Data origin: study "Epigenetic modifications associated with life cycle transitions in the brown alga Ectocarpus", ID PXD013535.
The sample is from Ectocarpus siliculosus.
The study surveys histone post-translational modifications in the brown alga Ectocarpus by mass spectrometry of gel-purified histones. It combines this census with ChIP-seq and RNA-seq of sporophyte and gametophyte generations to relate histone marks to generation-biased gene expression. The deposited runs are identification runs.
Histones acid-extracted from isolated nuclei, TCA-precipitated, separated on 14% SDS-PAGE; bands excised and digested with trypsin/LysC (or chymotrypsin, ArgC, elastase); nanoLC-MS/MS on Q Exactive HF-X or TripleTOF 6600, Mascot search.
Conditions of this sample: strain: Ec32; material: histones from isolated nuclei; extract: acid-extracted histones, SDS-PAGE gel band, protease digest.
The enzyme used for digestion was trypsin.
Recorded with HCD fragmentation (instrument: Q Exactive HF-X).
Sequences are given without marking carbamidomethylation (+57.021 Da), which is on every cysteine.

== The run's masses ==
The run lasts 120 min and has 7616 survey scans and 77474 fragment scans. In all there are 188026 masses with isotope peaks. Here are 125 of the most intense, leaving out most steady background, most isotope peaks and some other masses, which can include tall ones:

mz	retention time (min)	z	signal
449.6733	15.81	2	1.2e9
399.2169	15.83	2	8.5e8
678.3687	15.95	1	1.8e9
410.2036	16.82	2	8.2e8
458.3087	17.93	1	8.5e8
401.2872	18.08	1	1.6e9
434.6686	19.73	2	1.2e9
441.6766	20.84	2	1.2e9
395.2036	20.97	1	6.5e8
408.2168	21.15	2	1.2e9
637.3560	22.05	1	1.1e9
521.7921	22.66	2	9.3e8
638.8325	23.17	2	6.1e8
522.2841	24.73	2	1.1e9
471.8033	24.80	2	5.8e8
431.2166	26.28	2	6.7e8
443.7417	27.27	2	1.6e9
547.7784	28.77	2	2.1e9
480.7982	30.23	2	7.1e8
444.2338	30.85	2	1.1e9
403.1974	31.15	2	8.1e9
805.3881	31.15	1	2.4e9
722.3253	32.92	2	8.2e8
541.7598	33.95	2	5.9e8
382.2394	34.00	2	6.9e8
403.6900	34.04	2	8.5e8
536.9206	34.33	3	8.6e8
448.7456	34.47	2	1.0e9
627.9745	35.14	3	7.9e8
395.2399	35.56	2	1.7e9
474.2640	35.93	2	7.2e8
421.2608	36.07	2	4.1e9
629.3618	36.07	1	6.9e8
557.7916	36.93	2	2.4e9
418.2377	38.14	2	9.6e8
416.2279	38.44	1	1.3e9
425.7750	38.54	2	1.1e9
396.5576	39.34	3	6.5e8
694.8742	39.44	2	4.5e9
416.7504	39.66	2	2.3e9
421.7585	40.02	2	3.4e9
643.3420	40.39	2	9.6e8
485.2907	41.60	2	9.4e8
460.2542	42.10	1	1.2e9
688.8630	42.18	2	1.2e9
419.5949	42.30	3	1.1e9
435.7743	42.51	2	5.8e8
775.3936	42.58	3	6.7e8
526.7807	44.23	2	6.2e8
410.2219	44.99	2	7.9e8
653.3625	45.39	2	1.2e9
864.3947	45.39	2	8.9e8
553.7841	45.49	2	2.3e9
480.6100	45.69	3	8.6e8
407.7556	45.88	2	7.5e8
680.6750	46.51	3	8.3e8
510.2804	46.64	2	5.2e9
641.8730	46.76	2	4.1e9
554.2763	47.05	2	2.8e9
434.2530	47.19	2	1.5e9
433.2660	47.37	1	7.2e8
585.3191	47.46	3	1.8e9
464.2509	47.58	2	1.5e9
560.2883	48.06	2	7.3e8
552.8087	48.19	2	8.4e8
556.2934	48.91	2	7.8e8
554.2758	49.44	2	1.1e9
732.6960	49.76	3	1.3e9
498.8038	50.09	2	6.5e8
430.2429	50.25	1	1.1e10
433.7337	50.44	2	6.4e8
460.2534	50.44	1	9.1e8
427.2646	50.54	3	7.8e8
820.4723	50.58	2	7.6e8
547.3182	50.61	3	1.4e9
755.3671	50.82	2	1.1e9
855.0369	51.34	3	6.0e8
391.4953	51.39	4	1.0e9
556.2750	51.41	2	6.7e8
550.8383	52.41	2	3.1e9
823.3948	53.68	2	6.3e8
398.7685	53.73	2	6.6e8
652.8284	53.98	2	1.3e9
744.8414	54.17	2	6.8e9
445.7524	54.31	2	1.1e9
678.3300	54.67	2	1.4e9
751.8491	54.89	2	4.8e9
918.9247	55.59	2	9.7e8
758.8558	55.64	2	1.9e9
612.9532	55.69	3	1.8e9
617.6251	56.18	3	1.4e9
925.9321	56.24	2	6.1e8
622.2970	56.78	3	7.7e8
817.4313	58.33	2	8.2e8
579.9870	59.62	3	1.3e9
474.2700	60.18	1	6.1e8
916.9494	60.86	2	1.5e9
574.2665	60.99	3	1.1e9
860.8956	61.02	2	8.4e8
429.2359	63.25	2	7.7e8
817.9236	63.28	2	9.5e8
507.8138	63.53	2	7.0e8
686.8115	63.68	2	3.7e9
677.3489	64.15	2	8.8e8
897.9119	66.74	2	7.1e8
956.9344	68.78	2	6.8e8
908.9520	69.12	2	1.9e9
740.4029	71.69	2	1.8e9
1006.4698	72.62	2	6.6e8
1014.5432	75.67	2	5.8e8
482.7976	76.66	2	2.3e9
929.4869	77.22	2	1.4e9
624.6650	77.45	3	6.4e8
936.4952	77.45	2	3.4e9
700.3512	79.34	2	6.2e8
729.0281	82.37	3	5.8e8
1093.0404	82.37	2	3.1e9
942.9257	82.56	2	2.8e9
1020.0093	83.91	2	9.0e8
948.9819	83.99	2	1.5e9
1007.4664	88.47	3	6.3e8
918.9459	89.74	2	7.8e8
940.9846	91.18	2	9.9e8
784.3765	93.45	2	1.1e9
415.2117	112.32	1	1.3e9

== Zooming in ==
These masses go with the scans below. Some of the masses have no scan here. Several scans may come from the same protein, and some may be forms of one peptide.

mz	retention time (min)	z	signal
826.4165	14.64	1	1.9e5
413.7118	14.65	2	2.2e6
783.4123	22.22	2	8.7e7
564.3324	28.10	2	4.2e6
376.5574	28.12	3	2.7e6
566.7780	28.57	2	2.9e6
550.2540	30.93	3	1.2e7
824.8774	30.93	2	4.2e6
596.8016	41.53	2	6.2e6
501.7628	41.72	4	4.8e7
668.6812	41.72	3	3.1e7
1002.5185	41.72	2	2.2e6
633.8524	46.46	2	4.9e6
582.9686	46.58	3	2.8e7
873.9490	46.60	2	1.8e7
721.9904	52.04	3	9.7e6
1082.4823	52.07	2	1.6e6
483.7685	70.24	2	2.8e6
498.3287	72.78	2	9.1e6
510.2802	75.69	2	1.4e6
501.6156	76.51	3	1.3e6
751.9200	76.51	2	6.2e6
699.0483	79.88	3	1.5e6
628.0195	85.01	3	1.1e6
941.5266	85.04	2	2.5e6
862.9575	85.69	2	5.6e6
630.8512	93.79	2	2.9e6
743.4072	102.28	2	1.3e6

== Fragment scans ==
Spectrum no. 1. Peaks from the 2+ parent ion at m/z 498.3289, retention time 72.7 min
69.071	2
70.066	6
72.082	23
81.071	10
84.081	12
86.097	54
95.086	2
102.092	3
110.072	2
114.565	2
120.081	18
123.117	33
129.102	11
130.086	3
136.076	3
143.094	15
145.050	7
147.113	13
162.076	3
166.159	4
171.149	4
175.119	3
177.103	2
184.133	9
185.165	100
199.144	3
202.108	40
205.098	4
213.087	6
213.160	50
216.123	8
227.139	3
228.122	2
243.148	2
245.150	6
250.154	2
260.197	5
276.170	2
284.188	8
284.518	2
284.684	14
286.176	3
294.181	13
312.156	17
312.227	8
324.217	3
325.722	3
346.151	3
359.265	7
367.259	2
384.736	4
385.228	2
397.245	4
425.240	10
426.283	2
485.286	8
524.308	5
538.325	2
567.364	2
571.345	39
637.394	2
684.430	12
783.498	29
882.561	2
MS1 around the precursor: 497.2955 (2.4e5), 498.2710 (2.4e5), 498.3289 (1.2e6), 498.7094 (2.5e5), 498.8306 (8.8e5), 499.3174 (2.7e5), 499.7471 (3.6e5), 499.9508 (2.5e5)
Proposed peptides:
1. LVVLPDVLK | 99%
Annotated peaks: 147.113 = y1; 260.197 = y2; 359.265 = y3; 571.345 = y5; 286.176 = y5(2+); 684.430 = y6; 783.498 = y7; 882.561 = y8; 213.160 = b2; 312.227 = b3; 637.394 = b6; 129.102 = y1-18; 130.086 = y1-17; 185.165 = a2; 171.149 = internal VV-28; 199.144 = internal VV; 213.087 = internal PD; 312.156 = internal PDV; 425.240 = internal VLPD; 70.066 = immonium P; 72.082 = immonium V; 84.081 = immonium K-17; 86.097 = immonium L/I

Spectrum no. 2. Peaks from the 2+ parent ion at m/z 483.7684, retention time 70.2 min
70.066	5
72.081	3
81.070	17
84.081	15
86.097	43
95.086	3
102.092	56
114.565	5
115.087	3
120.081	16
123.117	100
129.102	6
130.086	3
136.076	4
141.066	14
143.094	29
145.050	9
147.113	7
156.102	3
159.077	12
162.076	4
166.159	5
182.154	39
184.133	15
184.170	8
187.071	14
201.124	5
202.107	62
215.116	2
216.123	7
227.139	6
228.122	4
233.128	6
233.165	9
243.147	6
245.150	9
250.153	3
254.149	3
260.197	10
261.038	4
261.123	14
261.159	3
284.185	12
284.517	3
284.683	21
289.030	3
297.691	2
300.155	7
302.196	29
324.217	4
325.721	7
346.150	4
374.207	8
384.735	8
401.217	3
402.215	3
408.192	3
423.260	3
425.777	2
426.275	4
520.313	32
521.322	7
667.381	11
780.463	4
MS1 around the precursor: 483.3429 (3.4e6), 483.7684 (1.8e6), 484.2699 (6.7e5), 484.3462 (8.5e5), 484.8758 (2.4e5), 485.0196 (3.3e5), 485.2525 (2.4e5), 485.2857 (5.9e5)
Proposed peptides:
1. ADLFPYLK | 99%
Annotated peaks: 147.113 = y1; 260.197 = y2; 423.260 = y3; 520.313 = y4; 667.381 = y5; 780.463 = y6; 187.071 = b2; 300.155 = b3; 129.102 = y1-18; 130.086 = y1-17; 159.077 = a2; 374.207 = internal PYL; 408.192 = internal FPY; 70.066 = immonium P; 84.081 = immonium K-17; 86.097 = immonium L/I; 120.081 = immonium F; 136.076 = immonium Y

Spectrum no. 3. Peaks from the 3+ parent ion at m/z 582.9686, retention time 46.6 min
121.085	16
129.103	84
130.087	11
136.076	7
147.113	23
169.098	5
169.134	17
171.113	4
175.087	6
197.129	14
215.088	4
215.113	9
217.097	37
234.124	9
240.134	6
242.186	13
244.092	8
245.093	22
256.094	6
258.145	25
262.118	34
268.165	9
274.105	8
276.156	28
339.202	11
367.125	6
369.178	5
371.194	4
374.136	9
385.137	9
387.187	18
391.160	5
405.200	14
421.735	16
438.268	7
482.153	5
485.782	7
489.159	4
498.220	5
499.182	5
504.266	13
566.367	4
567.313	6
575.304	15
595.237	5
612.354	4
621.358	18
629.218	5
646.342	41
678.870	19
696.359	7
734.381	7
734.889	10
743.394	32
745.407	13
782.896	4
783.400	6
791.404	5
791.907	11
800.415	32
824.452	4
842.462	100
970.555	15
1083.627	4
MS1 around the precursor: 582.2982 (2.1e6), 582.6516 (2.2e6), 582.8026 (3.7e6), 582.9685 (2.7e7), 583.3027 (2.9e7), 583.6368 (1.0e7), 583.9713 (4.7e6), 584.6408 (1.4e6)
Proposed peptides:
1. FNEDGTLKPVAAVEEK | 99%
Annotated peaks: 147.113 = y1; 276.156 = y2; 405.200 = y3; 504.266 = y4; 575.304 = y5; 646.342 = y6; 745.407 = y7; 842.462 = y8; 421.735 = y8(2+); 970.555 = y9; 485.782 = y9(2+); 621.358 = y12(2+); 678.870 = y13(2+); 743.394 = y14(2+); 800.415 = y15(2+); 262.118 = b2; 391.160 = b3; 129.103 = y1-18; 130.087 = y1-17; 258.145 = y2-18; 387.187 = y3-18; 824.452 = y8-18; 612.354 = y12-18(2+); 734.381 = y14-18(2+); 791.404 = y15-18(2+); 791.907 = y15-17(2+); 245.093 = b2-17; 374.136 = b3-17; 489.159 = b4-17; 234.124 = a2; 169.134 = internal PV-28; 171.113 = internal VA; 197.129 = internal PV; 242.186 = internal LK; 244.092 = internal NE; 256.094 = internal DGT-18; 268.165 = internal PVA; 274.105 = internal DGT; 339.202 = internal PVAA; 371.194 = internal AAVE; 438.268 = internal PVAAV; 567.313 = internal PVAAVE; 734.889 = y14-18(2+) iso1

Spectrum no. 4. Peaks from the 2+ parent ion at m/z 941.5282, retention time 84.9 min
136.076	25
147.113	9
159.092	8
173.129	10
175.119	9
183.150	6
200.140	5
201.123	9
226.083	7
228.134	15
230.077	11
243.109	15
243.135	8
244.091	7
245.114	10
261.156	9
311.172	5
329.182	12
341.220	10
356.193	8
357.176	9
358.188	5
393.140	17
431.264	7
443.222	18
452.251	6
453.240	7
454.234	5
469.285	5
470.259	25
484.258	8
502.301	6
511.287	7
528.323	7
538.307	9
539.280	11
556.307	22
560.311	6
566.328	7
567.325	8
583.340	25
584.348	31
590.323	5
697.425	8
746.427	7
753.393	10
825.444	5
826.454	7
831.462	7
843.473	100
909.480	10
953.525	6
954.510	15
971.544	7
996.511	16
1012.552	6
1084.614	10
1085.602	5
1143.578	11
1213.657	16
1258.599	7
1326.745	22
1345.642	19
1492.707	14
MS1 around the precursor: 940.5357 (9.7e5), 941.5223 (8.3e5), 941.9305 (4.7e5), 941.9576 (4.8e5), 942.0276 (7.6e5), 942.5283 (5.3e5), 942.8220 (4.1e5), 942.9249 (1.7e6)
Proposed peptides:
1. SIQNIIELQPPFAAVNK | 99%
Annotated peaks: 147.113 = y1; 261.156 = y2; 431.264 = y4; 502.301 = y5; 746.427 = y7; 843.473 = y8; 971.544 = y9; 1084.614 = y10; 1213.657 = y11; 1326.745 = y12; 201.123 = b2; 329.182 = b3; 443.222 = b4; 556.307 = b5; 826.454 = y8-17; 954.510 = y9-17; 311.172 = b3-18; 538.307 = b5-18; 539.280 = b5-17; 173.129 = a2; 200.140 = internal NI-28; 228.134 = internal NI; 243.109 = internal QN; 243.135 = internal IE; 341.220 = internal NII; 356.193 = internal IQN; 470.259 = internal NIIE; 484.258 = internal PPFAA

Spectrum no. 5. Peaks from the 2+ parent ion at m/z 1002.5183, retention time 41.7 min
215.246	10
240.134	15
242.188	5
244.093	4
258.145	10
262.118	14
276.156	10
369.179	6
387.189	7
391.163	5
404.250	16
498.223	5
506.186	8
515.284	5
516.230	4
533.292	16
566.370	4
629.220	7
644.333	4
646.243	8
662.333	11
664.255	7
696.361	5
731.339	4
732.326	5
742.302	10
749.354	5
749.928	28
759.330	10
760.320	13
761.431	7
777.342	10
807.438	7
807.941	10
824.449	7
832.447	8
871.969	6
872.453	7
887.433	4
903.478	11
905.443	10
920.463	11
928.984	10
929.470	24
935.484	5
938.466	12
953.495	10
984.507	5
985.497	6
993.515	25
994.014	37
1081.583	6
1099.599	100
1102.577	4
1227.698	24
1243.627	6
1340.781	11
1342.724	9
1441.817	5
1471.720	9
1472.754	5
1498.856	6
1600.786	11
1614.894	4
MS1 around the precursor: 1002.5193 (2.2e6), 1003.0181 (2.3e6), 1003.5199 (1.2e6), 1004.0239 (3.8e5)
Compared with scan 3, this peptide measures about 257.14 Da heavier. Recurring here: scan 3's b2, b3 and y2. Shifted by that mass: that scan's y1 to 404.250 (y3 here), y3 to 662.333 (y5 here), y5 to 832.447 (y7 here), y6 to 903.478 (y8 here), y8 to 1099.599 (y10 here).
Proposed peptides:
1. FNEDGTLKPVAAVEEKEK | 99%
Annotated peaks: 276.156 = y2; 404.250 = y3; 533.292 = y4; 662.333 = y5; 832.447 = y7; 903.478 = y8; 1099.599 = y10; 1227.698 = y11; 1340.781 = y12; 1441.817 = y13; 1498.856 = y14; 749.928 = y14(2+); 807.438 = y15(2+); 871.969 = y16(2+); 928.984 = y17(2+); 262.118 = b2; 391.163 = b3; 506.186 = b4; 664.255 = b6; 777.342 = b7; 905.443 = b8; 1243.627 = b12; 1342.724 = b13; 1471.720 = b14; 1600.786 = b15; 929.470 = b17(2+); 258.145 = y2-18; 515.284 = y4-18; 644.333 = y5-18; 1081.583 = y10-18; 646.243 = b6-18; 759.330 = b7-18; 760.320 = b7-17; 887.433 = b8-18; 920.463 = b17-18(2+); 993.515 = precursor-18(2+); 994.014 = precursor-17(2+); 242.188 = internal LK; 244.093 = internal NE; 369.179 = internal EEK-18; 387.189 = internal EEK; 516.230 = internal EEKE; 807.941 = y15(2+) iso1

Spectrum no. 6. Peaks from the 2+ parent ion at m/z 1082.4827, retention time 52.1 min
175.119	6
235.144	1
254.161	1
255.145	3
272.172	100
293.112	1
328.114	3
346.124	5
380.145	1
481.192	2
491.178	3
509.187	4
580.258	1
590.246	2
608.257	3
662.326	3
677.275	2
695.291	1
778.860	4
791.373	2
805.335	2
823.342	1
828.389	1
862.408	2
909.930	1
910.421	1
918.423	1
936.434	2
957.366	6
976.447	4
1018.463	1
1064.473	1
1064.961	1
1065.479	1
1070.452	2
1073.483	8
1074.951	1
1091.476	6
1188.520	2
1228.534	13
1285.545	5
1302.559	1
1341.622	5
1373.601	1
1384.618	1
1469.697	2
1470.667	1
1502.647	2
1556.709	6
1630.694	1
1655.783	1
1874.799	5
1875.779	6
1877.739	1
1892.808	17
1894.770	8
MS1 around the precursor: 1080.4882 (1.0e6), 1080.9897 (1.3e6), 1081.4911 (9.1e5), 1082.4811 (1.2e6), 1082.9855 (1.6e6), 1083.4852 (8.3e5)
Proposed peptides:
1. ESEYVSQIHDNAEQFDPR | 99%
Annotated peaks: 175.119 = y1; 272.172 = y2; 662.326 = y5; 791.373 = y6; 862.408 = y7; 976.447 = y8; 1091.476 = y9; 1228.534 = y10; 1341.622 = y11; 1469.697 = y12; 1556.709 = y13; 778.860 = y13(2+); 1655.783 = y14; 828.389 = y14(2+); 909.930 = y15(2+); 346.124 = b3; 509.187 = b4; 608.257 = b5; 695.291 = b6; 823.342 = b7; 936.434 = b8; 1073.483 = b9; 1188.520 = b10; 1302.559 = b11; 1373.601 = b12; 1502.647 = b13; 1630.694 = b14; 1892.808 = b16; 254.161 = y2-18; 255.145 = y2-17; 328.114 = b3-18; 491.178 = b4-18; 590.246 = b5-18; 677.275 = b6-18; 805.335 = b7-18; 918.423 = b8-18; 1285.545 = b11-17; 1874.799 = b16-18; 1875.779 = b16-17; 481.192 = a4; 580.258 = a5; 293.112 = internal EY; 380.145 = internal SEY

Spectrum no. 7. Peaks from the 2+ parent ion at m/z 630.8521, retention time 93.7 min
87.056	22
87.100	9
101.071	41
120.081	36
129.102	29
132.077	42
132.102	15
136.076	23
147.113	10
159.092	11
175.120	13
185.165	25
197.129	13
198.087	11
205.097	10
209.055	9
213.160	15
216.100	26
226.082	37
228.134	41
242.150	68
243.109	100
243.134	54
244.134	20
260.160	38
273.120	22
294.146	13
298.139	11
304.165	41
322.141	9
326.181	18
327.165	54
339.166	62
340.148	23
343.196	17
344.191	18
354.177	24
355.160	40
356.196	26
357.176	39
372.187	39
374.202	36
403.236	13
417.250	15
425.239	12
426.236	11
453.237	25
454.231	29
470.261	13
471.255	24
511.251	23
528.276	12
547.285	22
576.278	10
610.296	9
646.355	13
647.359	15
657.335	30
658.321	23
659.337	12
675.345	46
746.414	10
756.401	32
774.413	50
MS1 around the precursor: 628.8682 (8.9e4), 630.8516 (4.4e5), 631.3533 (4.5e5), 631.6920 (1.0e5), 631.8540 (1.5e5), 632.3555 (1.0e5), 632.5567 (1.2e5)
Proposed peptides:
1. QSGVVGFVINQL | 99%
Annotated peaks: 132.102 = y1; 260.160 = y2; 374.202 = y3; 216.100 = b2; 273.120 = b3; 372.187 = b4; 471.255 = b5; 528.276 = b6; 675.345 = b7; 774.413 = b8; 242.150 = y2-18; 243.134 = y2-17; 357.176 = y3-17; 470.261 = y4-17; 198.087 = b2-18; 354.177 = b4-18; 355.160 = b4-17; 454.231 = b5-17; 511.251 = b6-17; 657.335 = b7-18; 658.321 = b7-17; 756.401 = b8-18; 101.071 = a1; 344.191 = a4; 746.414 = a8; 185.165 = internal VI-28; 205.097 = internal GF; 213.160 = internal VI; 228.134 = internal IN; 243.109 = internal NQ; 304.165 = internal VGF; 343.196 = internal SGVV; 403.236 = internal VVGF; 417.250 = internal GFVI; 87.056 = immonium N; 120.081 = immonium F

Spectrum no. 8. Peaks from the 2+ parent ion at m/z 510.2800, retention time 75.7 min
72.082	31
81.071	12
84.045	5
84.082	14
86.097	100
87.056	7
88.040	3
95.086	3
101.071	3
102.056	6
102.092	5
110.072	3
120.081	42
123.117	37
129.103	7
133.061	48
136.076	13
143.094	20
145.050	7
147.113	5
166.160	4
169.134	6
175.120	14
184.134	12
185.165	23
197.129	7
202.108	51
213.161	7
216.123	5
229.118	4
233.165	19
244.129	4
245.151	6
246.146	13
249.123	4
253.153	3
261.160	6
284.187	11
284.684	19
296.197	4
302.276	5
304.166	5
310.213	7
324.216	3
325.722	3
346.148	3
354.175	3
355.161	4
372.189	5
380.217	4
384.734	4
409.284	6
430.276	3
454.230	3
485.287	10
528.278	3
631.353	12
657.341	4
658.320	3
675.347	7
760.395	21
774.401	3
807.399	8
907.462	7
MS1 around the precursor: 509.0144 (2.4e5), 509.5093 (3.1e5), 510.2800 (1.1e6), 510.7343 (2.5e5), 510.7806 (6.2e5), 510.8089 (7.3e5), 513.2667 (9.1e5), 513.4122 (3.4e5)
Against scan 7, the neutral mass is about 241.14 Da lighter. Recurring here: scan 7's b4, b6 and b7. Shifted by that mass: scan 7's y3 to 133.061 (y1 here).
Proposed peptides:
1. QSGVVGFVIN | 99%
Annotated peaks: 133.061 = y1; 246.146 = y2; 372.189 = b4; 528.278 = b6; 675.347 = b7; 229.118 = y2-17; 354.175 = b4-18; 355.161 = b4-17; 454.230 = b5-17; 657.341 = b7-18; 658.320 = b7-17; 101.071 = a1; 244.129 = internal SGV; 304.166 = internal VGF; 72.082 = immonium V; 84.045 = immonium Q-17; 86.097 = immonium L/I; 87.056 = immonium N; 120.081 = immonium F

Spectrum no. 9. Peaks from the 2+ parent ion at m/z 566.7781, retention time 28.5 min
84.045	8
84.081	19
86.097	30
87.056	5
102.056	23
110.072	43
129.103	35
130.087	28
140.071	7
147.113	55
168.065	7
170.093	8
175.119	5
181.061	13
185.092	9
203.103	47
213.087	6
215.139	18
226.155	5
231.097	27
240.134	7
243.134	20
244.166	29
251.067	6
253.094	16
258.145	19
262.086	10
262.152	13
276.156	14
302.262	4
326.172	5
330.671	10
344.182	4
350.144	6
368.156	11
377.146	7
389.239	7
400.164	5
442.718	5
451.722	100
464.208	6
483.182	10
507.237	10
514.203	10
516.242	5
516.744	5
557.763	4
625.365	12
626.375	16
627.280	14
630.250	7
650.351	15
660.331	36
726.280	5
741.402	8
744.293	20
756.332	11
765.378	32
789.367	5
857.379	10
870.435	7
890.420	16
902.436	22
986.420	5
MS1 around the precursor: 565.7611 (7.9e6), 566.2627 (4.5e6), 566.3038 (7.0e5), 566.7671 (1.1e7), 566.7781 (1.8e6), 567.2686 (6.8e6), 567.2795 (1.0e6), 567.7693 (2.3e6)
Proposed peptides:
1. LETEPVSDSR | 99%
Annotated peaks: 175.119 = y1; 262.152 = y2; 464.208 = y4; 660.331 = y6; 330.671 = y6(2+); 789.367 = y7; 890.420 = y8; 243.134 = b2; 344.182 = b3; 326.172 = b3-18; 215.139 = a2; 557.763 = precursor-18(2+); 84.045 = immonium E-18; 86.097 = immonium L/I; 102.056 = immonium E

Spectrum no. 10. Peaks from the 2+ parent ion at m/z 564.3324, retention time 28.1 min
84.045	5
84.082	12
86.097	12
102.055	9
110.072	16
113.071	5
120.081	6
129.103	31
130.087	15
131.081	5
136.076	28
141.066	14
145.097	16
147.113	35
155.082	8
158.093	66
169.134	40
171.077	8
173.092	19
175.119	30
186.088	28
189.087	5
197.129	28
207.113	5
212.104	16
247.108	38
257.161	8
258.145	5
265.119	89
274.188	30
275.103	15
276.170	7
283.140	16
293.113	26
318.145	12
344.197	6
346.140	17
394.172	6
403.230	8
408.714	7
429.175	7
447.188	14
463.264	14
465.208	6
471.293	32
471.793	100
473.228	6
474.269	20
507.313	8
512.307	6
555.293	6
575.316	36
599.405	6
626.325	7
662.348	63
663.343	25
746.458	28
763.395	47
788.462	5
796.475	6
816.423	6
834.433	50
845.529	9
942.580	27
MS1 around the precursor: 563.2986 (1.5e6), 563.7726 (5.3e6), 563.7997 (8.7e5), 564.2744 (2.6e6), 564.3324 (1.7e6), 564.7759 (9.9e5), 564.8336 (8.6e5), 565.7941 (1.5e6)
Proposed peptides:
1. NAPVFKPVQK | 99%
Annotated peaks: 147.113 = y1; 471.293 = y4; 746.458 = y6; 845.529 = y7; 942.580 = y8; 471.793 = y8(2+); 507.313 = y9(2+); 186.088 = b2; 283.140 = b3; 129.103 = y1-18; 130.087 = y1-17; 257.161 = y2-18; 258.145 = y2-17; 158.093 = a2; 344.197 = internal PVF; 84.045 = immonium Q-17; 84.082 = immonium K-17; 120.081 = immonium F
Further peaks fit a co-eluting peptide: EYATSTAEVR (2+, m/z 563.77): 175.119 = y1; 274.188 = y2; 293.113 = b2; 403.230 = y3; 474.269 = y4; 575.316 = y5; 662.348 = y6; 763.395 = y7; 834.433 = y8

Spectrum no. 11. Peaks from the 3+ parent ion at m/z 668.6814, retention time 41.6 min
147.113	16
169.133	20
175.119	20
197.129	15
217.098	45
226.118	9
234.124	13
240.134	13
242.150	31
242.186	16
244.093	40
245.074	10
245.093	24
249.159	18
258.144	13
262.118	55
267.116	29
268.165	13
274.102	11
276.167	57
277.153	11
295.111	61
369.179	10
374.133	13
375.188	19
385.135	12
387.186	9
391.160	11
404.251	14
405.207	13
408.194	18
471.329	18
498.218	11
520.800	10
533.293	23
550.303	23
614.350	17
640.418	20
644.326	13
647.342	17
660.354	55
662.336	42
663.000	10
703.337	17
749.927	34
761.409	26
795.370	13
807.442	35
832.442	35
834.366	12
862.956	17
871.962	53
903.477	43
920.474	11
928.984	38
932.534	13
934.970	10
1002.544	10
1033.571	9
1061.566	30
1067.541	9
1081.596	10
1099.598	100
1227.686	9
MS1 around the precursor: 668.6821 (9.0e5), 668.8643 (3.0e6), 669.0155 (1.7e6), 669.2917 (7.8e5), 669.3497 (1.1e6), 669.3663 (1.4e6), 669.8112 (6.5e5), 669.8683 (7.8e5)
The same neutral mass as scan 5, in a different charge state and at about the same time. The peaks in common include that scan's y7, y8, y10, y11, y14(2+), y15(2+), y16(2+) and y17(2+).
Proposed peptides:
1. FNEDGTLKPVAAVEEKEK | 99%
Annotated peaks: 147.113 = y1; 404.251 = y3; 533.293 = y4; 662.336 = y5; 761.409 = y6; 832.442 = y7; 903.477 = y8; 1002.544 = y9; 1099.598 = y10; 550.303 = y10(2+); 1227.686 = y11; 614.350 = y11(2+); 749.927 = y14(2+); 807.442 = y15(2+); 871.962 = y16(2+); 928.984 = y17(2+); 262.118 = b2; 391.160 = b3; 258.144 = y2-18; 644.326 = y5-18; 1081.596 = y10-18; 862.956 = y16-18(2+); 245.093 = b2-17; 374.133 = b3-17; 234.124 = a2; 663.000 = precursor-17(3+); 169.133 = internal PV-28; 197.129 = internal PV; 242.150 = internal VAA; 242.186 = internal LK; 244.093 = internal NE; 268.165 = internal PVA; 274.102 = internal DGT; 369.179 = internal EEK-18; 387.186 = internal EEK
Further peaks fit a co-eluting peptide: RISGLIYEETR (2+, m/z 668.86): 175.119 = y1; 276.167 = y2; 405.207 = y3; 640.418 = b6; 1061.566 = b9; 1067.541 = y9

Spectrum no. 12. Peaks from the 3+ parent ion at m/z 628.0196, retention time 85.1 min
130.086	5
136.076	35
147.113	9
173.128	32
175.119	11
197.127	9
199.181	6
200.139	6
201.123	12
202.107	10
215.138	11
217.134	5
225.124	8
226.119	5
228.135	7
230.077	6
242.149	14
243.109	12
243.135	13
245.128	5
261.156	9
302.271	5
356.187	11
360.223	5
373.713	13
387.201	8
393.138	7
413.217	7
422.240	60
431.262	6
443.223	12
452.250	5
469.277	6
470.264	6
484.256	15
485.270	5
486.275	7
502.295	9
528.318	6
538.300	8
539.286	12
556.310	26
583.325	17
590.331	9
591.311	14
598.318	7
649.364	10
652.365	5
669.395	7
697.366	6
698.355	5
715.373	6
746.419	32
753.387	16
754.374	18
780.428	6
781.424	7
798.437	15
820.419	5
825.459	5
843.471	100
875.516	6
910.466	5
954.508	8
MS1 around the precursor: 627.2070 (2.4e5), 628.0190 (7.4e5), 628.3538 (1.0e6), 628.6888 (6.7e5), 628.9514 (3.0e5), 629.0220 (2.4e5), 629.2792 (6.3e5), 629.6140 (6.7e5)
The same neutral mass as scan 4, at another charge and at about the same time. Recurring here: that scan's b4, b5, y1, y2, y4, y5, y7 and y8.
Proposed peptides:
1. SIQNIIELQPPFAAVNK | 99%
Annotated peaks: 147.113 = y1; 261.156 = y2; 360.223 = y3; 431.262 = y4; 502.295 = y5; 649.364 = y6; 746.419 = y7; 373.713 = y7(2+); 843.471 = y8; 422.240 = y8(2+); 486.275 = y9(2+); 201.123 = b2; 443.223 = b4; 556.310 = b5; 669.395 = b6; 798.437 = b7; 130.086 = y1-17; 485.270 = y5-17; 243.135 = y5-17(2+); 954.508 = y9-17; 538.300 = b5-18; 539.286 = b5-17; 652.365 = b6-17; 780.428 = b7-18; 173.128 = a2; 528.318 = a5; 200.139 = internal NI-28; 217.134 = internal PF-28; 226.119 = internal QP; 228.135 = internal NI; 242.149 = internal IQ; 243.109 = internal QN; 245.128 = internal PF; 387.201 = internal PFAA; 413.217 = internal PPFA; 469.277 = internal IQNI; 470.264 = internal NIIE; 484.256 = internal PPFAA; 583.325 = internal PPFAAV

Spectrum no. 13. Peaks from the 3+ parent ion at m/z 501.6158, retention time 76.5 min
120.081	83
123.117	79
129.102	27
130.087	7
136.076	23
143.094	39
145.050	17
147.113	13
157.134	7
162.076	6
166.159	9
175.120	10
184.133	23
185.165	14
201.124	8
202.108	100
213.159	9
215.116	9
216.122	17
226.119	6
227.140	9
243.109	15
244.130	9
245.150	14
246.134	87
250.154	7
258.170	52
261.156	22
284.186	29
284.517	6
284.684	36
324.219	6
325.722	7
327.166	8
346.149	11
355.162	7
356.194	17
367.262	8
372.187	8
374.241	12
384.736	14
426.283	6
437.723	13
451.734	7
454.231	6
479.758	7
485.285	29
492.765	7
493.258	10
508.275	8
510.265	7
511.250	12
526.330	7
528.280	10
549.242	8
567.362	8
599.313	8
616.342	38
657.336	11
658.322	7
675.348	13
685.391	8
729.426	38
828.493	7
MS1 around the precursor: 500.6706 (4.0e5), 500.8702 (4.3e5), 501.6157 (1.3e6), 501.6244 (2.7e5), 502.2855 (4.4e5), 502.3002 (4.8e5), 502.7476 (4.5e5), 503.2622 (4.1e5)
Compared with scan 7, the neutral mass is about 242.14 Da heavier. Recurring here: scan 7's b4, b6 and b7. Moved by the same mass: that scan's y1 to 374.241 (y3 here), y3 to 616.342 (y5 here).
Proposed peptides:
1. QSGVVGFVINQLNK | 99%
Annotated peaks: 147.113 = y1; 261.156 = y2; 374.241 = y3; 616.342 = y5; 729.426 = y6; 828.493 = y7; 372.187 = b4; 528.280 = b6; 675.348 = b7; 129.102 = y1-18; 130.087 = y1-17; 244.130 = y2-17; 599.313 = y5-17; 355.162 = b4-17; 454.231 = b5-17; 510.265 = b6-18; 511.250 = b6-17; 657.336 = b7-18; 658.322 = b7-17; 356.194 = internal INQ; 120.081 = immonium F

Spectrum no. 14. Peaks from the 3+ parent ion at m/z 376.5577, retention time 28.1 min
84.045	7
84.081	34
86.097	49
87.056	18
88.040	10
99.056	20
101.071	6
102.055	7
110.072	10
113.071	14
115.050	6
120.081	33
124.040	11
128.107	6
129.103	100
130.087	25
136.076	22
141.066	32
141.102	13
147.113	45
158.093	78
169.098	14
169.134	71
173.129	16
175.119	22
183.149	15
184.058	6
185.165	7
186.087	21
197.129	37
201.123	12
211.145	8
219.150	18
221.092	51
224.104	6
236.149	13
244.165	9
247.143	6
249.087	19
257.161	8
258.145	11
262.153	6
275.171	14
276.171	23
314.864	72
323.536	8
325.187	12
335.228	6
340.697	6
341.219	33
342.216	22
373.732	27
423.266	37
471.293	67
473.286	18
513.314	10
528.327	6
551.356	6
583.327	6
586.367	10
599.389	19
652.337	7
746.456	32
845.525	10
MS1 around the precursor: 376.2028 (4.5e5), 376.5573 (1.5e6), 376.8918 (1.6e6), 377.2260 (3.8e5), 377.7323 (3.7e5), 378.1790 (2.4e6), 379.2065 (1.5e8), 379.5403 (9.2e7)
The same neutral mass as scan 10, at another charge and at about the same time. Recurring here: scan 10's b2, y1, y4, y6 and y7.
Proposed peptides:
1. NAPVFKPVQK | 99%
Annotated peaks: 147.113 = y1; 275.171 = y2; 471.293 = y4; 236.149 = y4(2+); 599.389 = y5; 746.456 = y6; 373.732 = y6(2+); 845.525 = y7; 423.266 = y7(2+); 314.864 = y8(3+); 186.087 = b2; 129.103 = y1-18; 130.087 = y1-17; 257.161 = y2-18; 258.145 = y2-17; 87.056 = a1; 158.093 = a2; 325.187 = internal PVQ; 84.045 = immonium Q-17; 84.081 = immonium K-17; 101.071 = immonium Q; 120.081 = immonium F

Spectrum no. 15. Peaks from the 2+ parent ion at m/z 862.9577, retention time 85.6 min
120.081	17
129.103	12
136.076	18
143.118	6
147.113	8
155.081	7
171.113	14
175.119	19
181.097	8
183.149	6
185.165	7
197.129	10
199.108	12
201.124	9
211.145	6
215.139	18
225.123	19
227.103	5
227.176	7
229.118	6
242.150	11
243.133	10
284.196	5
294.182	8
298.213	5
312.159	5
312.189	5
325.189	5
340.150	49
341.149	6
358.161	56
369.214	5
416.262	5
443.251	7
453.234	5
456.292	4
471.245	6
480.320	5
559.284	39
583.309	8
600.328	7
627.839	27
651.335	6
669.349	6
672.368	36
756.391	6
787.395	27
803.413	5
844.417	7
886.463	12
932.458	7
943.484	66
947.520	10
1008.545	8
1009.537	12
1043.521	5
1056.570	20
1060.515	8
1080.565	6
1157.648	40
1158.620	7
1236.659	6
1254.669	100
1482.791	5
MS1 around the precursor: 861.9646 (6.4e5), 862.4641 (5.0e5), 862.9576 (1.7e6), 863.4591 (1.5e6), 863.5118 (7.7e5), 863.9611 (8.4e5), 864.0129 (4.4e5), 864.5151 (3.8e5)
Proposed peptides:
1. ELDLPTLGVDIPSAER | 99%
Annotated peaks: 175.119 = y1; 559.284 = y5; 672.368 = y6; 787.395 = y7; 886.463 = y8; 943.484 = y9; 1056.570 = y10; 1254.669 = y12; 627.839 = y12(2+); 1482.791 = y14; 243.133 = b2; 358.161 = b3; 471.245 = b4; 669.349 = b6; 1236.659 = y12-18; 225.123 = b2-18; 340.150 = b3-18; 453.234 = b4-18; 651.335 = b6-18; 215.139 = a2; 443.251 = a4; 143.118 = internal LG-28; 171.113 = internal LG; 181.097 = internal PT-18; 183.149 = internal LP-28; 199.108 = internal PT; 201.124 = internal LD-28; 211.145 = internal LP; 229.118 = internal LD; 294.182 = internal LPT-18; 312.189 = internal LPT; 369.214 = internal PTLG; 583.309 = internal PTLGVD

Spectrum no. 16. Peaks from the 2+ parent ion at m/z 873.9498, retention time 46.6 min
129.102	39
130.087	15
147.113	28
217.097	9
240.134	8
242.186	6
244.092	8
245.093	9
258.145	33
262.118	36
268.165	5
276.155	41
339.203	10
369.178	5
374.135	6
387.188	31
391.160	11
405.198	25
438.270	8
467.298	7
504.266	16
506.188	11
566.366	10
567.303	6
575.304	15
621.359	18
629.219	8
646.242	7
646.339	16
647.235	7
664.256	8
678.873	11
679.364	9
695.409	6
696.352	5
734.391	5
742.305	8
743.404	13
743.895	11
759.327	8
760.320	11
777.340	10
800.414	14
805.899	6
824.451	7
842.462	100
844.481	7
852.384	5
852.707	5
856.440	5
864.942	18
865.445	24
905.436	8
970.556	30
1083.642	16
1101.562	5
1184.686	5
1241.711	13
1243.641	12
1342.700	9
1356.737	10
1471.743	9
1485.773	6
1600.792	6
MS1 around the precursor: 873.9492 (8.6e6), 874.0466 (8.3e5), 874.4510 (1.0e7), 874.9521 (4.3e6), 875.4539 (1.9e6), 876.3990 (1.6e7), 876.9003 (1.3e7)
The same neutral mass as scan 3, at another charge and at about the same time. Shared peaks include scan 3's y4, y5, y6, y8, y9, y12(2+), y13(2+) and y15(2+).
Proposed peptides:
1. FNEDGTLKPVAAVEEK | 99%
Annotated peaks: 147.113 = y1; 276.155 = y2; 405.198 = y3; 504.266 = y4; 575.304 = y5; 646.339 = y6; 842.462 = y8; 970.556 = y9; 1083.642 = y10; 1184.686 = y11; 1241.711 = y12; 621.359 = y12(2+); 1356.737 = y13; 678.873 = y13(2+); 1485.773 = y14; 800.414 = y15(2+); 262.118 = b2; 391.160 = b3; 506.188 = b4; 664.256 = b6; 777.340 = b7; 905.436 = b8; 1101.562 = b10; 1243.641 = b12; 1342.700 = b13; 1471.743 = b14; 1600.792 = b15; 129.102 = y1-18; 130.087 = y1-17; 258.145 = y2-18; 387.188 = y3-18; 824.451 = y8-18; 734.391 = y14-18(2+); 245.093 = b2-17; 374.135 = b3-17; 646.242 = b6-18; 647.235 = b6-17; 759.327 = b7-18; 760.320 = b7-17; 864.942 = precursor-18(2+); 242.186 = internal LK; 244.092 = internal NE; 268.165 = internal PVA; 339.203 = internal PVAA; 438.270 = internal PVAAV; 865.445 = precursor-18(2+) iso1

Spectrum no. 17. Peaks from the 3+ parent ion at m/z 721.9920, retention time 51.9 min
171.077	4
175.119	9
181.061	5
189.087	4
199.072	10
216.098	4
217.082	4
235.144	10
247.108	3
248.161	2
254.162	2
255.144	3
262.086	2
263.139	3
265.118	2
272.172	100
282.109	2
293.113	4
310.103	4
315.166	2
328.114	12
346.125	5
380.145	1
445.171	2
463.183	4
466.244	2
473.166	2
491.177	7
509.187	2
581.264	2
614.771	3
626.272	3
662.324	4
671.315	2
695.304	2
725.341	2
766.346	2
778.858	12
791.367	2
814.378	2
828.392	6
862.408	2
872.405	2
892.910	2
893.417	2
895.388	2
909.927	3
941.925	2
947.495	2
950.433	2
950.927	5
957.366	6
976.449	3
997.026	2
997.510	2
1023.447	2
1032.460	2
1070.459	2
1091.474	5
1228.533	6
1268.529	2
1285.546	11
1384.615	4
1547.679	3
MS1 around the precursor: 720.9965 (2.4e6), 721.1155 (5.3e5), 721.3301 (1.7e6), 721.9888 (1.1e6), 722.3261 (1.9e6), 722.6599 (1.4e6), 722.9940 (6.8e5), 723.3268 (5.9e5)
The same neutral mass as scan 6, in a different charge state and at about the same time. Recurring here: scan 6's y6, y7, y8, y9, y10, y13(2+), y14(2+) and y15(2+).
Proposed peptides:
1. ESEYVSQIHDNAEQFDPR | 99%
Annotated peaks: 175.119 = y1; 272.172 = y2; 662.324 = y5; 791.367 = y6; 862.408 = y7; 976.449 = y8; 1091.474 = y9; 1228.533 = y10; 614.771 = y10(2+); 671.315 = y11(2+); 778.858 = y13(2+); 828.392 = y14(2+); 909.927 = y15(2+); 217.082 = b2; 346.125 = b3; 509.187 = b4; 254.162 = y2-18; 255.144 = y2-17; 199.072 = b2-18; 328.114 = b3-18; 491.177 = b4-18; 189.087 = a2; 216.098 = internal SQ; 235.144 = internal YV-28; 263.139 = internal YV; 265.118 = internal EY-28; 293.113 = internal EY; 315.166 = internal VSQ; 380.145 = internal SEY; 466.244 = internal SQIH

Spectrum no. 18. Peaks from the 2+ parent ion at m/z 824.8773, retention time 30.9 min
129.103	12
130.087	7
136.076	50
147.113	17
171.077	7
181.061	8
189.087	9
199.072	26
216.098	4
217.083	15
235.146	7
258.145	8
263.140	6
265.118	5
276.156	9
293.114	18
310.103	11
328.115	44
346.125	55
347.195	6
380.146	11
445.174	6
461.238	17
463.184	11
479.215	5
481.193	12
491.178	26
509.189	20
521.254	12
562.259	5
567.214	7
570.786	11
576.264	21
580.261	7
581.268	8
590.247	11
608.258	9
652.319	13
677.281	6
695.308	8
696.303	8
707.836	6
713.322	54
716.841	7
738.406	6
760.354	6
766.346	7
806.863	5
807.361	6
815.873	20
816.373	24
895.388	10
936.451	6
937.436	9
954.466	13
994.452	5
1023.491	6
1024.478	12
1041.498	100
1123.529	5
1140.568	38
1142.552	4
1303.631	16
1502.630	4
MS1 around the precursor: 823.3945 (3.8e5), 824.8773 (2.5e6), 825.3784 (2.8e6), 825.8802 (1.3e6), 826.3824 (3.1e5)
Proposed peptides:
1. ESEYVSQIHDNAEK | 99%
Annotated peaks: 147.113 = y1; 276.156 = y2; 347.195 = y3; 461.238 = y4; 576.264 = y5; 713.322 = y6; 954.466 = y8; 1041.498 = y9; 521.254 = y9(2+); 1140.568 = y10; 570.786 = y10(2+); 1303.631 = y11; 652.319 = y11(2+); 716.841 = y12(2+); 760.354 = y13(2+); 217.083 = b2; 346.125 = b3; 509.189 = b4; 608.258 = b5; 1502.630 = b13; 129.103 = y1-18; 130.087 = y1-17; 258.145 = y2-18; 695.308 = y6-18; 696.303 = y6-17; 936.451 = y8-18; 937.436 = y8-17; 1023.491 = y9-18; 1024.478 = y9-17; 707.836 = y12-18(2+); 199.072 = b2-18; 328.115 = b3-18; 491.178 = b4-18; 590.247 = b5-18; 677.281 = b6-18; 189.087 = a2; 481.193 = a4; 580.261 = a5; 815.873 = precursor-18(2+); 216.098 = internal SQ; 235.146 = internal YV-28; 263.140 = internal YV; 265.118 = internal EY-28; 293.114 = internal EY; 380.146 = internal SEY; 479.215 = internal SEYV; 136.076 = immonium Y; 816.373 = precursor-18(2+) iso1

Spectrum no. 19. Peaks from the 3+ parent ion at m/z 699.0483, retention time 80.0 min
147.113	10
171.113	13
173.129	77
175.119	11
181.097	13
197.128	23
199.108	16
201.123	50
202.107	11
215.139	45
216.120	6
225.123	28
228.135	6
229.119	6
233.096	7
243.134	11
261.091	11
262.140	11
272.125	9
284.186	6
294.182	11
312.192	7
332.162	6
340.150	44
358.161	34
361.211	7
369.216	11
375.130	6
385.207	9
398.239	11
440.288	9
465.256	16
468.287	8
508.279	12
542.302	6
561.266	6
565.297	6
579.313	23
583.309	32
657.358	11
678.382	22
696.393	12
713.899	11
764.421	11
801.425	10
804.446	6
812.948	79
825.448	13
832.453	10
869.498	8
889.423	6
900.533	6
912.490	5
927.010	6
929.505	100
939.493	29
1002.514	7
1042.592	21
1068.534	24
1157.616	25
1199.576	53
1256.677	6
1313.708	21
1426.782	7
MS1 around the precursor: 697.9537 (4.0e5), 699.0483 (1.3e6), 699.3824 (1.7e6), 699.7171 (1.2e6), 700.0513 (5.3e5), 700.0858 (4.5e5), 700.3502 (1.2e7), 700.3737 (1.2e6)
Relative to scan 15, this peptide measures about 370.22 Da heavier. The peaks in common include that scan's b2 and b3. Moved by the same mass: scan 15's y5 to 929.505 (y8 here), y6 to 1042.592 (y9 here), y7 to 1157.616 (y10 here), y8 to 1256.677 (y11 here), y9 to 1313.708 (y12 here).
Proposed peptides:
1. ELDLPTLGVDIPSAERLEK | 99%
Annotated peaks: 147.113 = y1; 832.453 = y7; 929.505 = y8; 465.256 = y8(2+); 1042.592 = y9; 1157.616 = y10; 579.313 = y10(2+); 1256.677 = y11; 1313.708 = y12; 657.358 = y12(2+); 1426.782 = y13; 713.899 = y13(2+); 764.421 = y14(2+); 812.948 = y15(2+); 869.498 = y16(2+); 927.010 = y17(2+); 243.134 = b2; 358.161 = b3; 225.123 = b2-18; 340.150 = b3-18; 215.139 = a2; 171.113 = internal LG; 181.097 = internal PT-18; 199.108 = internal PT; 201.123 = internal LD-28; 229.119 = internal LD; 272.125 = internal GVD; 294.182 = internal LPT-18; 312.192 = internal LPT; 369.216 = internal PTLG; 385.207 = internal LGVD; 583.309 = internal PTLGVD

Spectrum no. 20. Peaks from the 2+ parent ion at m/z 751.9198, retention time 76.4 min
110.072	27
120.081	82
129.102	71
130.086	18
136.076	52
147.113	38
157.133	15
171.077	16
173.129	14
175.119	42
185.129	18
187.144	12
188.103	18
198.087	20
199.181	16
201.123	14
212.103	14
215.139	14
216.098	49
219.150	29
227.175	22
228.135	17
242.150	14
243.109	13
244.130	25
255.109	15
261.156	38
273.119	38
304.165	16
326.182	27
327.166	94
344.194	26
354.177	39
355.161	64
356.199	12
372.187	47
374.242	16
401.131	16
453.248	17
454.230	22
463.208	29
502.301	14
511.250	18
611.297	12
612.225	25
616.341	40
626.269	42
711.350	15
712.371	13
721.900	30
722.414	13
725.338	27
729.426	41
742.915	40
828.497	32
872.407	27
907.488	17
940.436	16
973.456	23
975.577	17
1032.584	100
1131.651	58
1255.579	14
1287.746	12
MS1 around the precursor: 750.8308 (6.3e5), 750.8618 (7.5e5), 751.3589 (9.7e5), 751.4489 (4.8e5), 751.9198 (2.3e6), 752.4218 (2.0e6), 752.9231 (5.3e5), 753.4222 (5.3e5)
Same neutral mass as scan 13, in a different charge state and at about the same time. The peaks in common include that scan's b4, y1, y2, y3, y5, y6 and y7.
Proposed peptides:
1. QSGVVGFVINQLNK | 99%
Annotated peaks: 147.113 = y1; 261.156 = y2; 374.242 = y3; 502.301 = y4; 616.341 = y5; 729.426 = y6; 828.497 = y7; 1032.584 = y9; 1131.651 = y10; 1287.746 = y12; 216.098 = b2; 273.119 = b3; 372.187 = b4; 129.102 = y1-18; 130.086 = y1-17; 244.130 = y2-17; 198.087 = b2-18; 255.109 = b3-18; 354.177 = b4-18; 355.161 = b4-17; 453.248 = b5-18; 454.230 = b5-17; 511.250 = b6-17; 188.103 = a2; 344.194 = a4; 742.915 = precursor-18(2+); 228.135 = internal IN; 242.150 = internal QL; 243.109 = internal NQ; 304.165 = internal VGF; 120.081 = immonium F

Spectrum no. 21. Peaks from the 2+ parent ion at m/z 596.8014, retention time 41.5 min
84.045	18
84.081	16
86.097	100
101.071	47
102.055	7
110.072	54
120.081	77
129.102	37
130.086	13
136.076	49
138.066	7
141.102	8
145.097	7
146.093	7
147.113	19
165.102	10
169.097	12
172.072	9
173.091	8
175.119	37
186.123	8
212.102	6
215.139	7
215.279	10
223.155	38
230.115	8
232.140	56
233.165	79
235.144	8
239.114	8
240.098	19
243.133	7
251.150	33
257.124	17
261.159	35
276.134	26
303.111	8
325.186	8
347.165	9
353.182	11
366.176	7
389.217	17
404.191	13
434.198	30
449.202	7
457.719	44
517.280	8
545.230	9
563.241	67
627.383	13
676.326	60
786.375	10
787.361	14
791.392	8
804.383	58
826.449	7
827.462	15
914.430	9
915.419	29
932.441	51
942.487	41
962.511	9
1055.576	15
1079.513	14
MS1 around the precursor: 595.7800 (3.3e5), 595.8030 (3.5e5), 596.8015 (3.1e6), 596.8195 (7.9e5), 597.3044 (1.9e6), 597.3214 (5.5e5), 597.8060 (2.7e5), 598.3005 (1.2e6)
Proposed peptides:
1. IFQQIESDGR | 99%
Annotated peaks: 175.119 = y1; 232.140 = y2; 347.165 = y3; 434.198 = y4; 563.241 = y5; 676.326 = y6; 804.383 = y7; 932.441 = y8; 1079.513 = y9; 261.159 = b2; 389.217 = b3; 517.280 = b4; 545.230 = y5-18; 786.375 = y7-18; 787.361 = y7-17; 914.430 = y8-18; 915.419 = y8-17; 457.719 = y8-18(2+); 233.165 = a2; 215.139 = internal IE-28; 243.133 = internal IE; 257.124 = internal QQ; 276.134 = internal FQ; 404.191 = internal FQQ; 84.045 = immonium E-18; 86.097 = immonium L/I; 101.071 = immonium Q; 102.055 = immonium E; 120.081 = immonium F

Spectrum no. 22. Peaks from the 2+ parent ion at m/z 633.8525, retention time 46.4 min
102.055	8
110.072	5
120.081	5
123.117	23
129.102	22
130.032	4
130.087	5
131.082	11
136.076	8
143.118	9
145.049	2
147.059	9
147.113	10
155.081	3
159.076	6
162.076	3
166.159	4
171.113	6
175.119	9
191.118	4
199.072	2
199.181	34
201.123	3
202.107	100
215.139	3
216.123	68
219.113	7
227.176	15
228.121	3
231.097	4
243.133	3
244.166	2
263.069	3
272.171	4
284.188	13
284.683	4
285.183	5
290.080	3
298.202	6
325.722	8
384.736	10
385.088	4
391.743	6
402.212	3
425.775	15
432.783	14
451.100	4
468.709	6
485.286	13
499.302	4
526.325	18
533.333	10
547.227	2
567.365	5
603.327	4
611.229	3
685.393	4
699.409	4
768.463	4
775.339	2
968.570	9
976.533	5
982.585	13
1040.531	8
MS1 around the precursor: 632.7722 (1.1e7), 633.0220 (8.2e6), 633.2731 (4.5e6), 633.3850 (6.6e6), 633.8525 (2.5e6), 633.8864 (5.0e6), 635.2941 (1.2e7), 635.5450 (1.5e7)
Proposed peptides:
1. ILGSSM[Oxidation]TTLTVK | 60%
Annotated peaks: 147.113 = y1; 1040.531 = y10; 227.176 = b2; 129.102 = y1-18; 130.087 = y1-17; 976.533 = y10-64; 199.181 = a2

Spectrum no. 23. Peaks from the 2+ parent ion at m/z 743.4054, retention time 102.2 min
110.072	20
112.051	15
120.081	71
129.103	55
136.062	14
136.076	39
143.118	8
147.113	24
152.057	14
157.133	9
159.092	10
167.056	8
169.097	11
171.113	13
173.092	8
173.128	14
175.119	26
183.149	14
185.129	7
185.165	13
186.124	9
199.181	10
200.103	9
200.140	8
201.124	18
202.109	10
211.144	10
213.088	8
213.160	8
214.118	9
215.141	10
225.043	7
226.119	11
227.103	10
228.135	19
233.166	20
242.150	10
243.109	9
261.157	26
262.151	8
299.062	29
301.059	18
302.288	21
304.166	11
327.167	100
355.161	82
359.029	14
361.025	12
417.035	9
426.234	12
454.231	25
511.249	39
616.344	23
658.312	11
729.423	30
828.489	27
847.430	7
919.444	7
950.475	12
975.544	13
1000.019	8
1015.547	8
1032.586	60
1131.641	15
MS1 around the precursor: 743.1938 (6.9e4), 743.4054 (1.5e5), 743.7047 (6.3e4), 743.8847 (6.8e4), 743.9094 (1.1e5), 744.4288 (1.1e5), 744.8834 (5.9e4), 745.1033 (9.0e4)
Compared with scan 20, the neutral mass is about 17.03 Da lighter. Recurring here: that scan's y1, y2, y5, y6, y7, y9 and y10. Shifted by that mass: scan 20's b4 to 355.161.
Proposed peptides:
1. [Gln->pyro-Glu]-QSGVVGFVINQLNK | 99%
Annotated peaks: 147.113 = y1; 261.157 = y2; 616.344 = y5; 729.423 = y6; 828.489 = y7; 975.544 = y8; 1032.586 = y9; 1131.641 = y10; 355.161 = b4; 454.231 = b5; 511.249 = b6; 658.312 = b7; 129.103 = y1-18; 1015.547 = y9-17; 327.167 = a4; 426.234 = a5; 304.166 = internal VGF; 120.081 = immonium F

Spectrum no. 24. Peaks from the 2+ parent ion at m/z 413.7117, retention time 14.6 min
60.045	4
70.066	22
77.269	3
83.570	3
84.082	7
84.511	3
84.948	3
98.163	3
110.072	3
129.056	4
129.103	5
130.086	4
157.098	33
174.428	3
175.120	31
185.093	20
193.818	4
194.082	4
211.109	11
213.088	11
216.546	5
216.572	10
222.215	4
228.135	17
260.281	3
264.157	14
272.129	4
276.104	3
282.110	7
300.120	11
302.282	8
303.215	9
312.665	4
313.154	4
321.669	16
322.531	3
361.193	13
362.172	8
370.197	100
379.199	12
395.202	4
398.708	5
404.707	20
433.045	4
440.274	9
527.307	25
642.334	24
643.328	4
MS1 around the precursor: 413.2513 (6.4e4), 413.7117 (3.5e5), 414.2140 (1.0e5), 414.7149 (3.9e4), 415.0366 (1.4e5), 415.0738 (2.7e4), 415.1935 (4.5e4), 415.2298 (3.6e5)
Proposed peptides:
1. SPDSHKR | 99%
Annotated peaks: 175.120 = y1; 303.215 = y2; 440.274 = y3; 527.307 = y4; 264.157 = y4(2+); 642.334 = y5; 321.669 = y5(2+); 370.197 = y6(2+); 185.093 = b2; 300.120 = b3; 312.665 = y5-18(2+); 313.154 = y5-17(2+); 361.193 = y6-18(2+); 282.110 = b3-18; 60.045 = a1; 157.098 = a2; 404.707 = precursor-18(2+); 213.088 = internal PD; 70.066 = immonium P; 84.082 = immonium K-17; 110.072 = immonium H

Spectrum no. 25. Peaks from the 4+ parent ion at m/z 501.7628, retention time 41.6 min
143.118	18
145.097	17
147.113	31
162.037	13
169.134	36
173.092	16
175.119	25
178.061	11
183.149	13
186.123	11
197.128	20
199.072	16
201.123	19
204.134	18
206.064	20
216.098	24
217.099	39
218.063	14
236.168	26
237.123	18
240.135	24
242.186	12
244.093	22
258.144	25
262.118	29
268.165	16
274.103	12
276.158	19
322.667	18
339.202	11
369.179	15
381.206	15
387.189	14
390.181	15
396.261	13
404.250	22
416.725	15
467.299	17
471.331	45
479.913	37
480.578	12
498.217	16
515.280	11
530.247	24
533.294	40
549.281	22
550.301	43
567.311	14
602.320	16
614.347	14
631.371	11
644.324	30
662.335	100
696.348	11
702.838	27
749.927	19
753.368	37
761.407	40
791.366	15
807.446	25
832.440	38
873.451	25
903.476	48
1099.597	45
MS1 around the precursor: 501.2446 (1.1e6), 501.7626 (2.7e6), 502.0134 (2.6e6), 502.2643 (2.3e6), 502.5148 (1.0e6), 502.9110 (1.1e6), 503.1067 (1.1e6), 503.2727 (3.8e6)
The same neutral mass as scan 5, at another charge and at about the same time. The peaks in common include scan 5's y3, y4, y5, y7, y8, y10, y14(2+) and y15(2+).
Proposed peptides:
1. FNEDGTLKPVAAVEEKEK | 99%
Annotated peaks: 147.113 = y1; 276.158 = y2; 404.250 = y3; 533.294 = y4; 662.335 = y5; 761.407 = y6; 381.206 = y6(2+); 832.440 = y7; 416.725 = y7(2+); 903.476 = y8; 1099.597 = y10; 550.301 = y10(2+); 614.347 = y11(2+); 749.927 = y14(2+); 807.446 = y15(2+); 262.118 = b2; 258.144 = y2-18; 515.280 = y4-18; 644.324 = y5-18; 322.667 = y5-18(2+); 169.134 = internal PV-28; 197.128 = internal PV; 216.098 = internal NE-28; 242.186 = internal LK; 244.093 = internal NE; 268.165 = internal PVA; 274.103 = internal DGT; 339.202 = internal PVAA; 369.179 = internal EEK-18; 387.189 = internal EEK; 396.261 = internal KPVA; 567.311 = internal PVAAVE

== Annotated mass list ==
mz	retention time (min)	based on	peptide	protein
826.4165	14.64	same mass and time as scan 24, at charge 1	SPDSHKR	Phosphate transporter (D7G0K9)
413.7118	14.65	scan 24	SPDSHKR	Phosphate transporter (D7G0K9)
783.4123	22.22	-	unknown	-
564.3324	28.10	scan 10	NAPVFKPVQK	SmD3
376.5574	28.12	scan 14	NAPVFKPVQK	SmD3
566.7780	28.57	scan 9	LETEPVSDSR	Plastid lipid associated protein (D8LDC7)
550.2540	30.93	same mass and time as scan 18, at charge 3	ESEYVSQIHDNAEK	a variant or close relative of Phosphate transporter (D7G0K9)
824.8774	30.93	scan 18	ESEYVSQIHDNAEK	a variant or close relative of Phosphate transporter (D7G0K9)
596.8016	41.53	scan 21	IFQQIESDGR	Plastid lipid associated protein (D8LDC7)
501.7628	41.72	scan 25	FNEDGTLKPVAAVEEKEK	Phosphate transporter (D7G0K9)
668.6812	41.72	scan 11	FNEDGTLKPVAAVEEKEK	Phosphate transporter (D7G0K9)
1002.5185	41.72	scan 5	FNEDGTLKPVAAVEEKEK	Phosphate transporter (D7G0K9)
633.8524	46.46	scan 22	ILGSSM[Oxidation]TTLTVK (uncertain)	Plastid lipid associated protein (D8LDC7), if the peptide is right
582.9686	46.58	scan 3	FNEDGTLKPVAAVEEK	Phosphate transporter (D7G0K9)
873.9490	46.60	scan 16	FNEDGTLKPVAAVEEK	Phosphate transporter (D7G0K9)
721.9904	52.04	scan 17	ESEYVSQIHDNAEQFDPR	Phosphate transporter (D7G0K9)
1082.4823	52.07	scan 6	ESEYVSQIHDNAEQFDPR	Phosphate transporter (D7G0K9)
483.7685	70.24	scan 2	ADLFPYLK	Phosphate transporter (D7G0K9)
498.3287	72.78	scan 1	LVVLPDVLK	SmD3
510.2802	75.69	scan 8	QSGVVGFVIN	Phosphate transporter (D7G0K9)
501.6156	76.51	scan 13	QSGVVGFVINQLNK	Phosphate transporter (D7G0K9)
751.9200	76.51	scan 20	QSGVVGFVINQLNK	Phosphate transporter (D7G0K9)
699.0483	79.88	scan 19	ELDLPTLGVDIPSAERLEK	Plastid lipid associated protein (D8LDC7)
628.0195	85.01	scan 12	SIQNIIELQPPFAAVNK	Plastid lipid associated protein (D8LDC7)
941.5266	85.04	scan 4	SIQNIIELQPPFAAVNK	Plastid lipid associated protein (D8LDC7)
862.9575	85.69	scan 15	ELDLPTLGVDIPSAER	Plastid lipid associated protein (D8LDC7)
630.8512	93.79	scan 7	QSGVVGFVINQL	Phosphate transporter (D7G0K9)
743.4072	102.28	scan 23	[Gln->pyro-Glu]-QSGVVGFVINQLNK	Phosphate transporter (D7G0K9)

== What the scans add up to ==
- Scans 1, 10 and 14: 2 peptides of Small nuclear ribonucleoprotein Sm D3 (SmD3, D7G5C0). These scans cover residues 71-89 of its 113 residues.
- Scans 2, 3, 5, 6, 7, 8, 11, 13, 16, 17, 18, 20, 23, 24 and 25: 9 peptides of Phosphate transporter (Esi_0410_0019, D7G0K9) or of its close relatives.
- Scans 4, 9, 12, 15, 19 and 21: 5 peptides of Plastid lipid associated protein (Esi_0116_0066, D8LDC7). These scans cover residues 227-253, 266-275 and 294-312 of its 453 residues. Scan 22 may belong here too.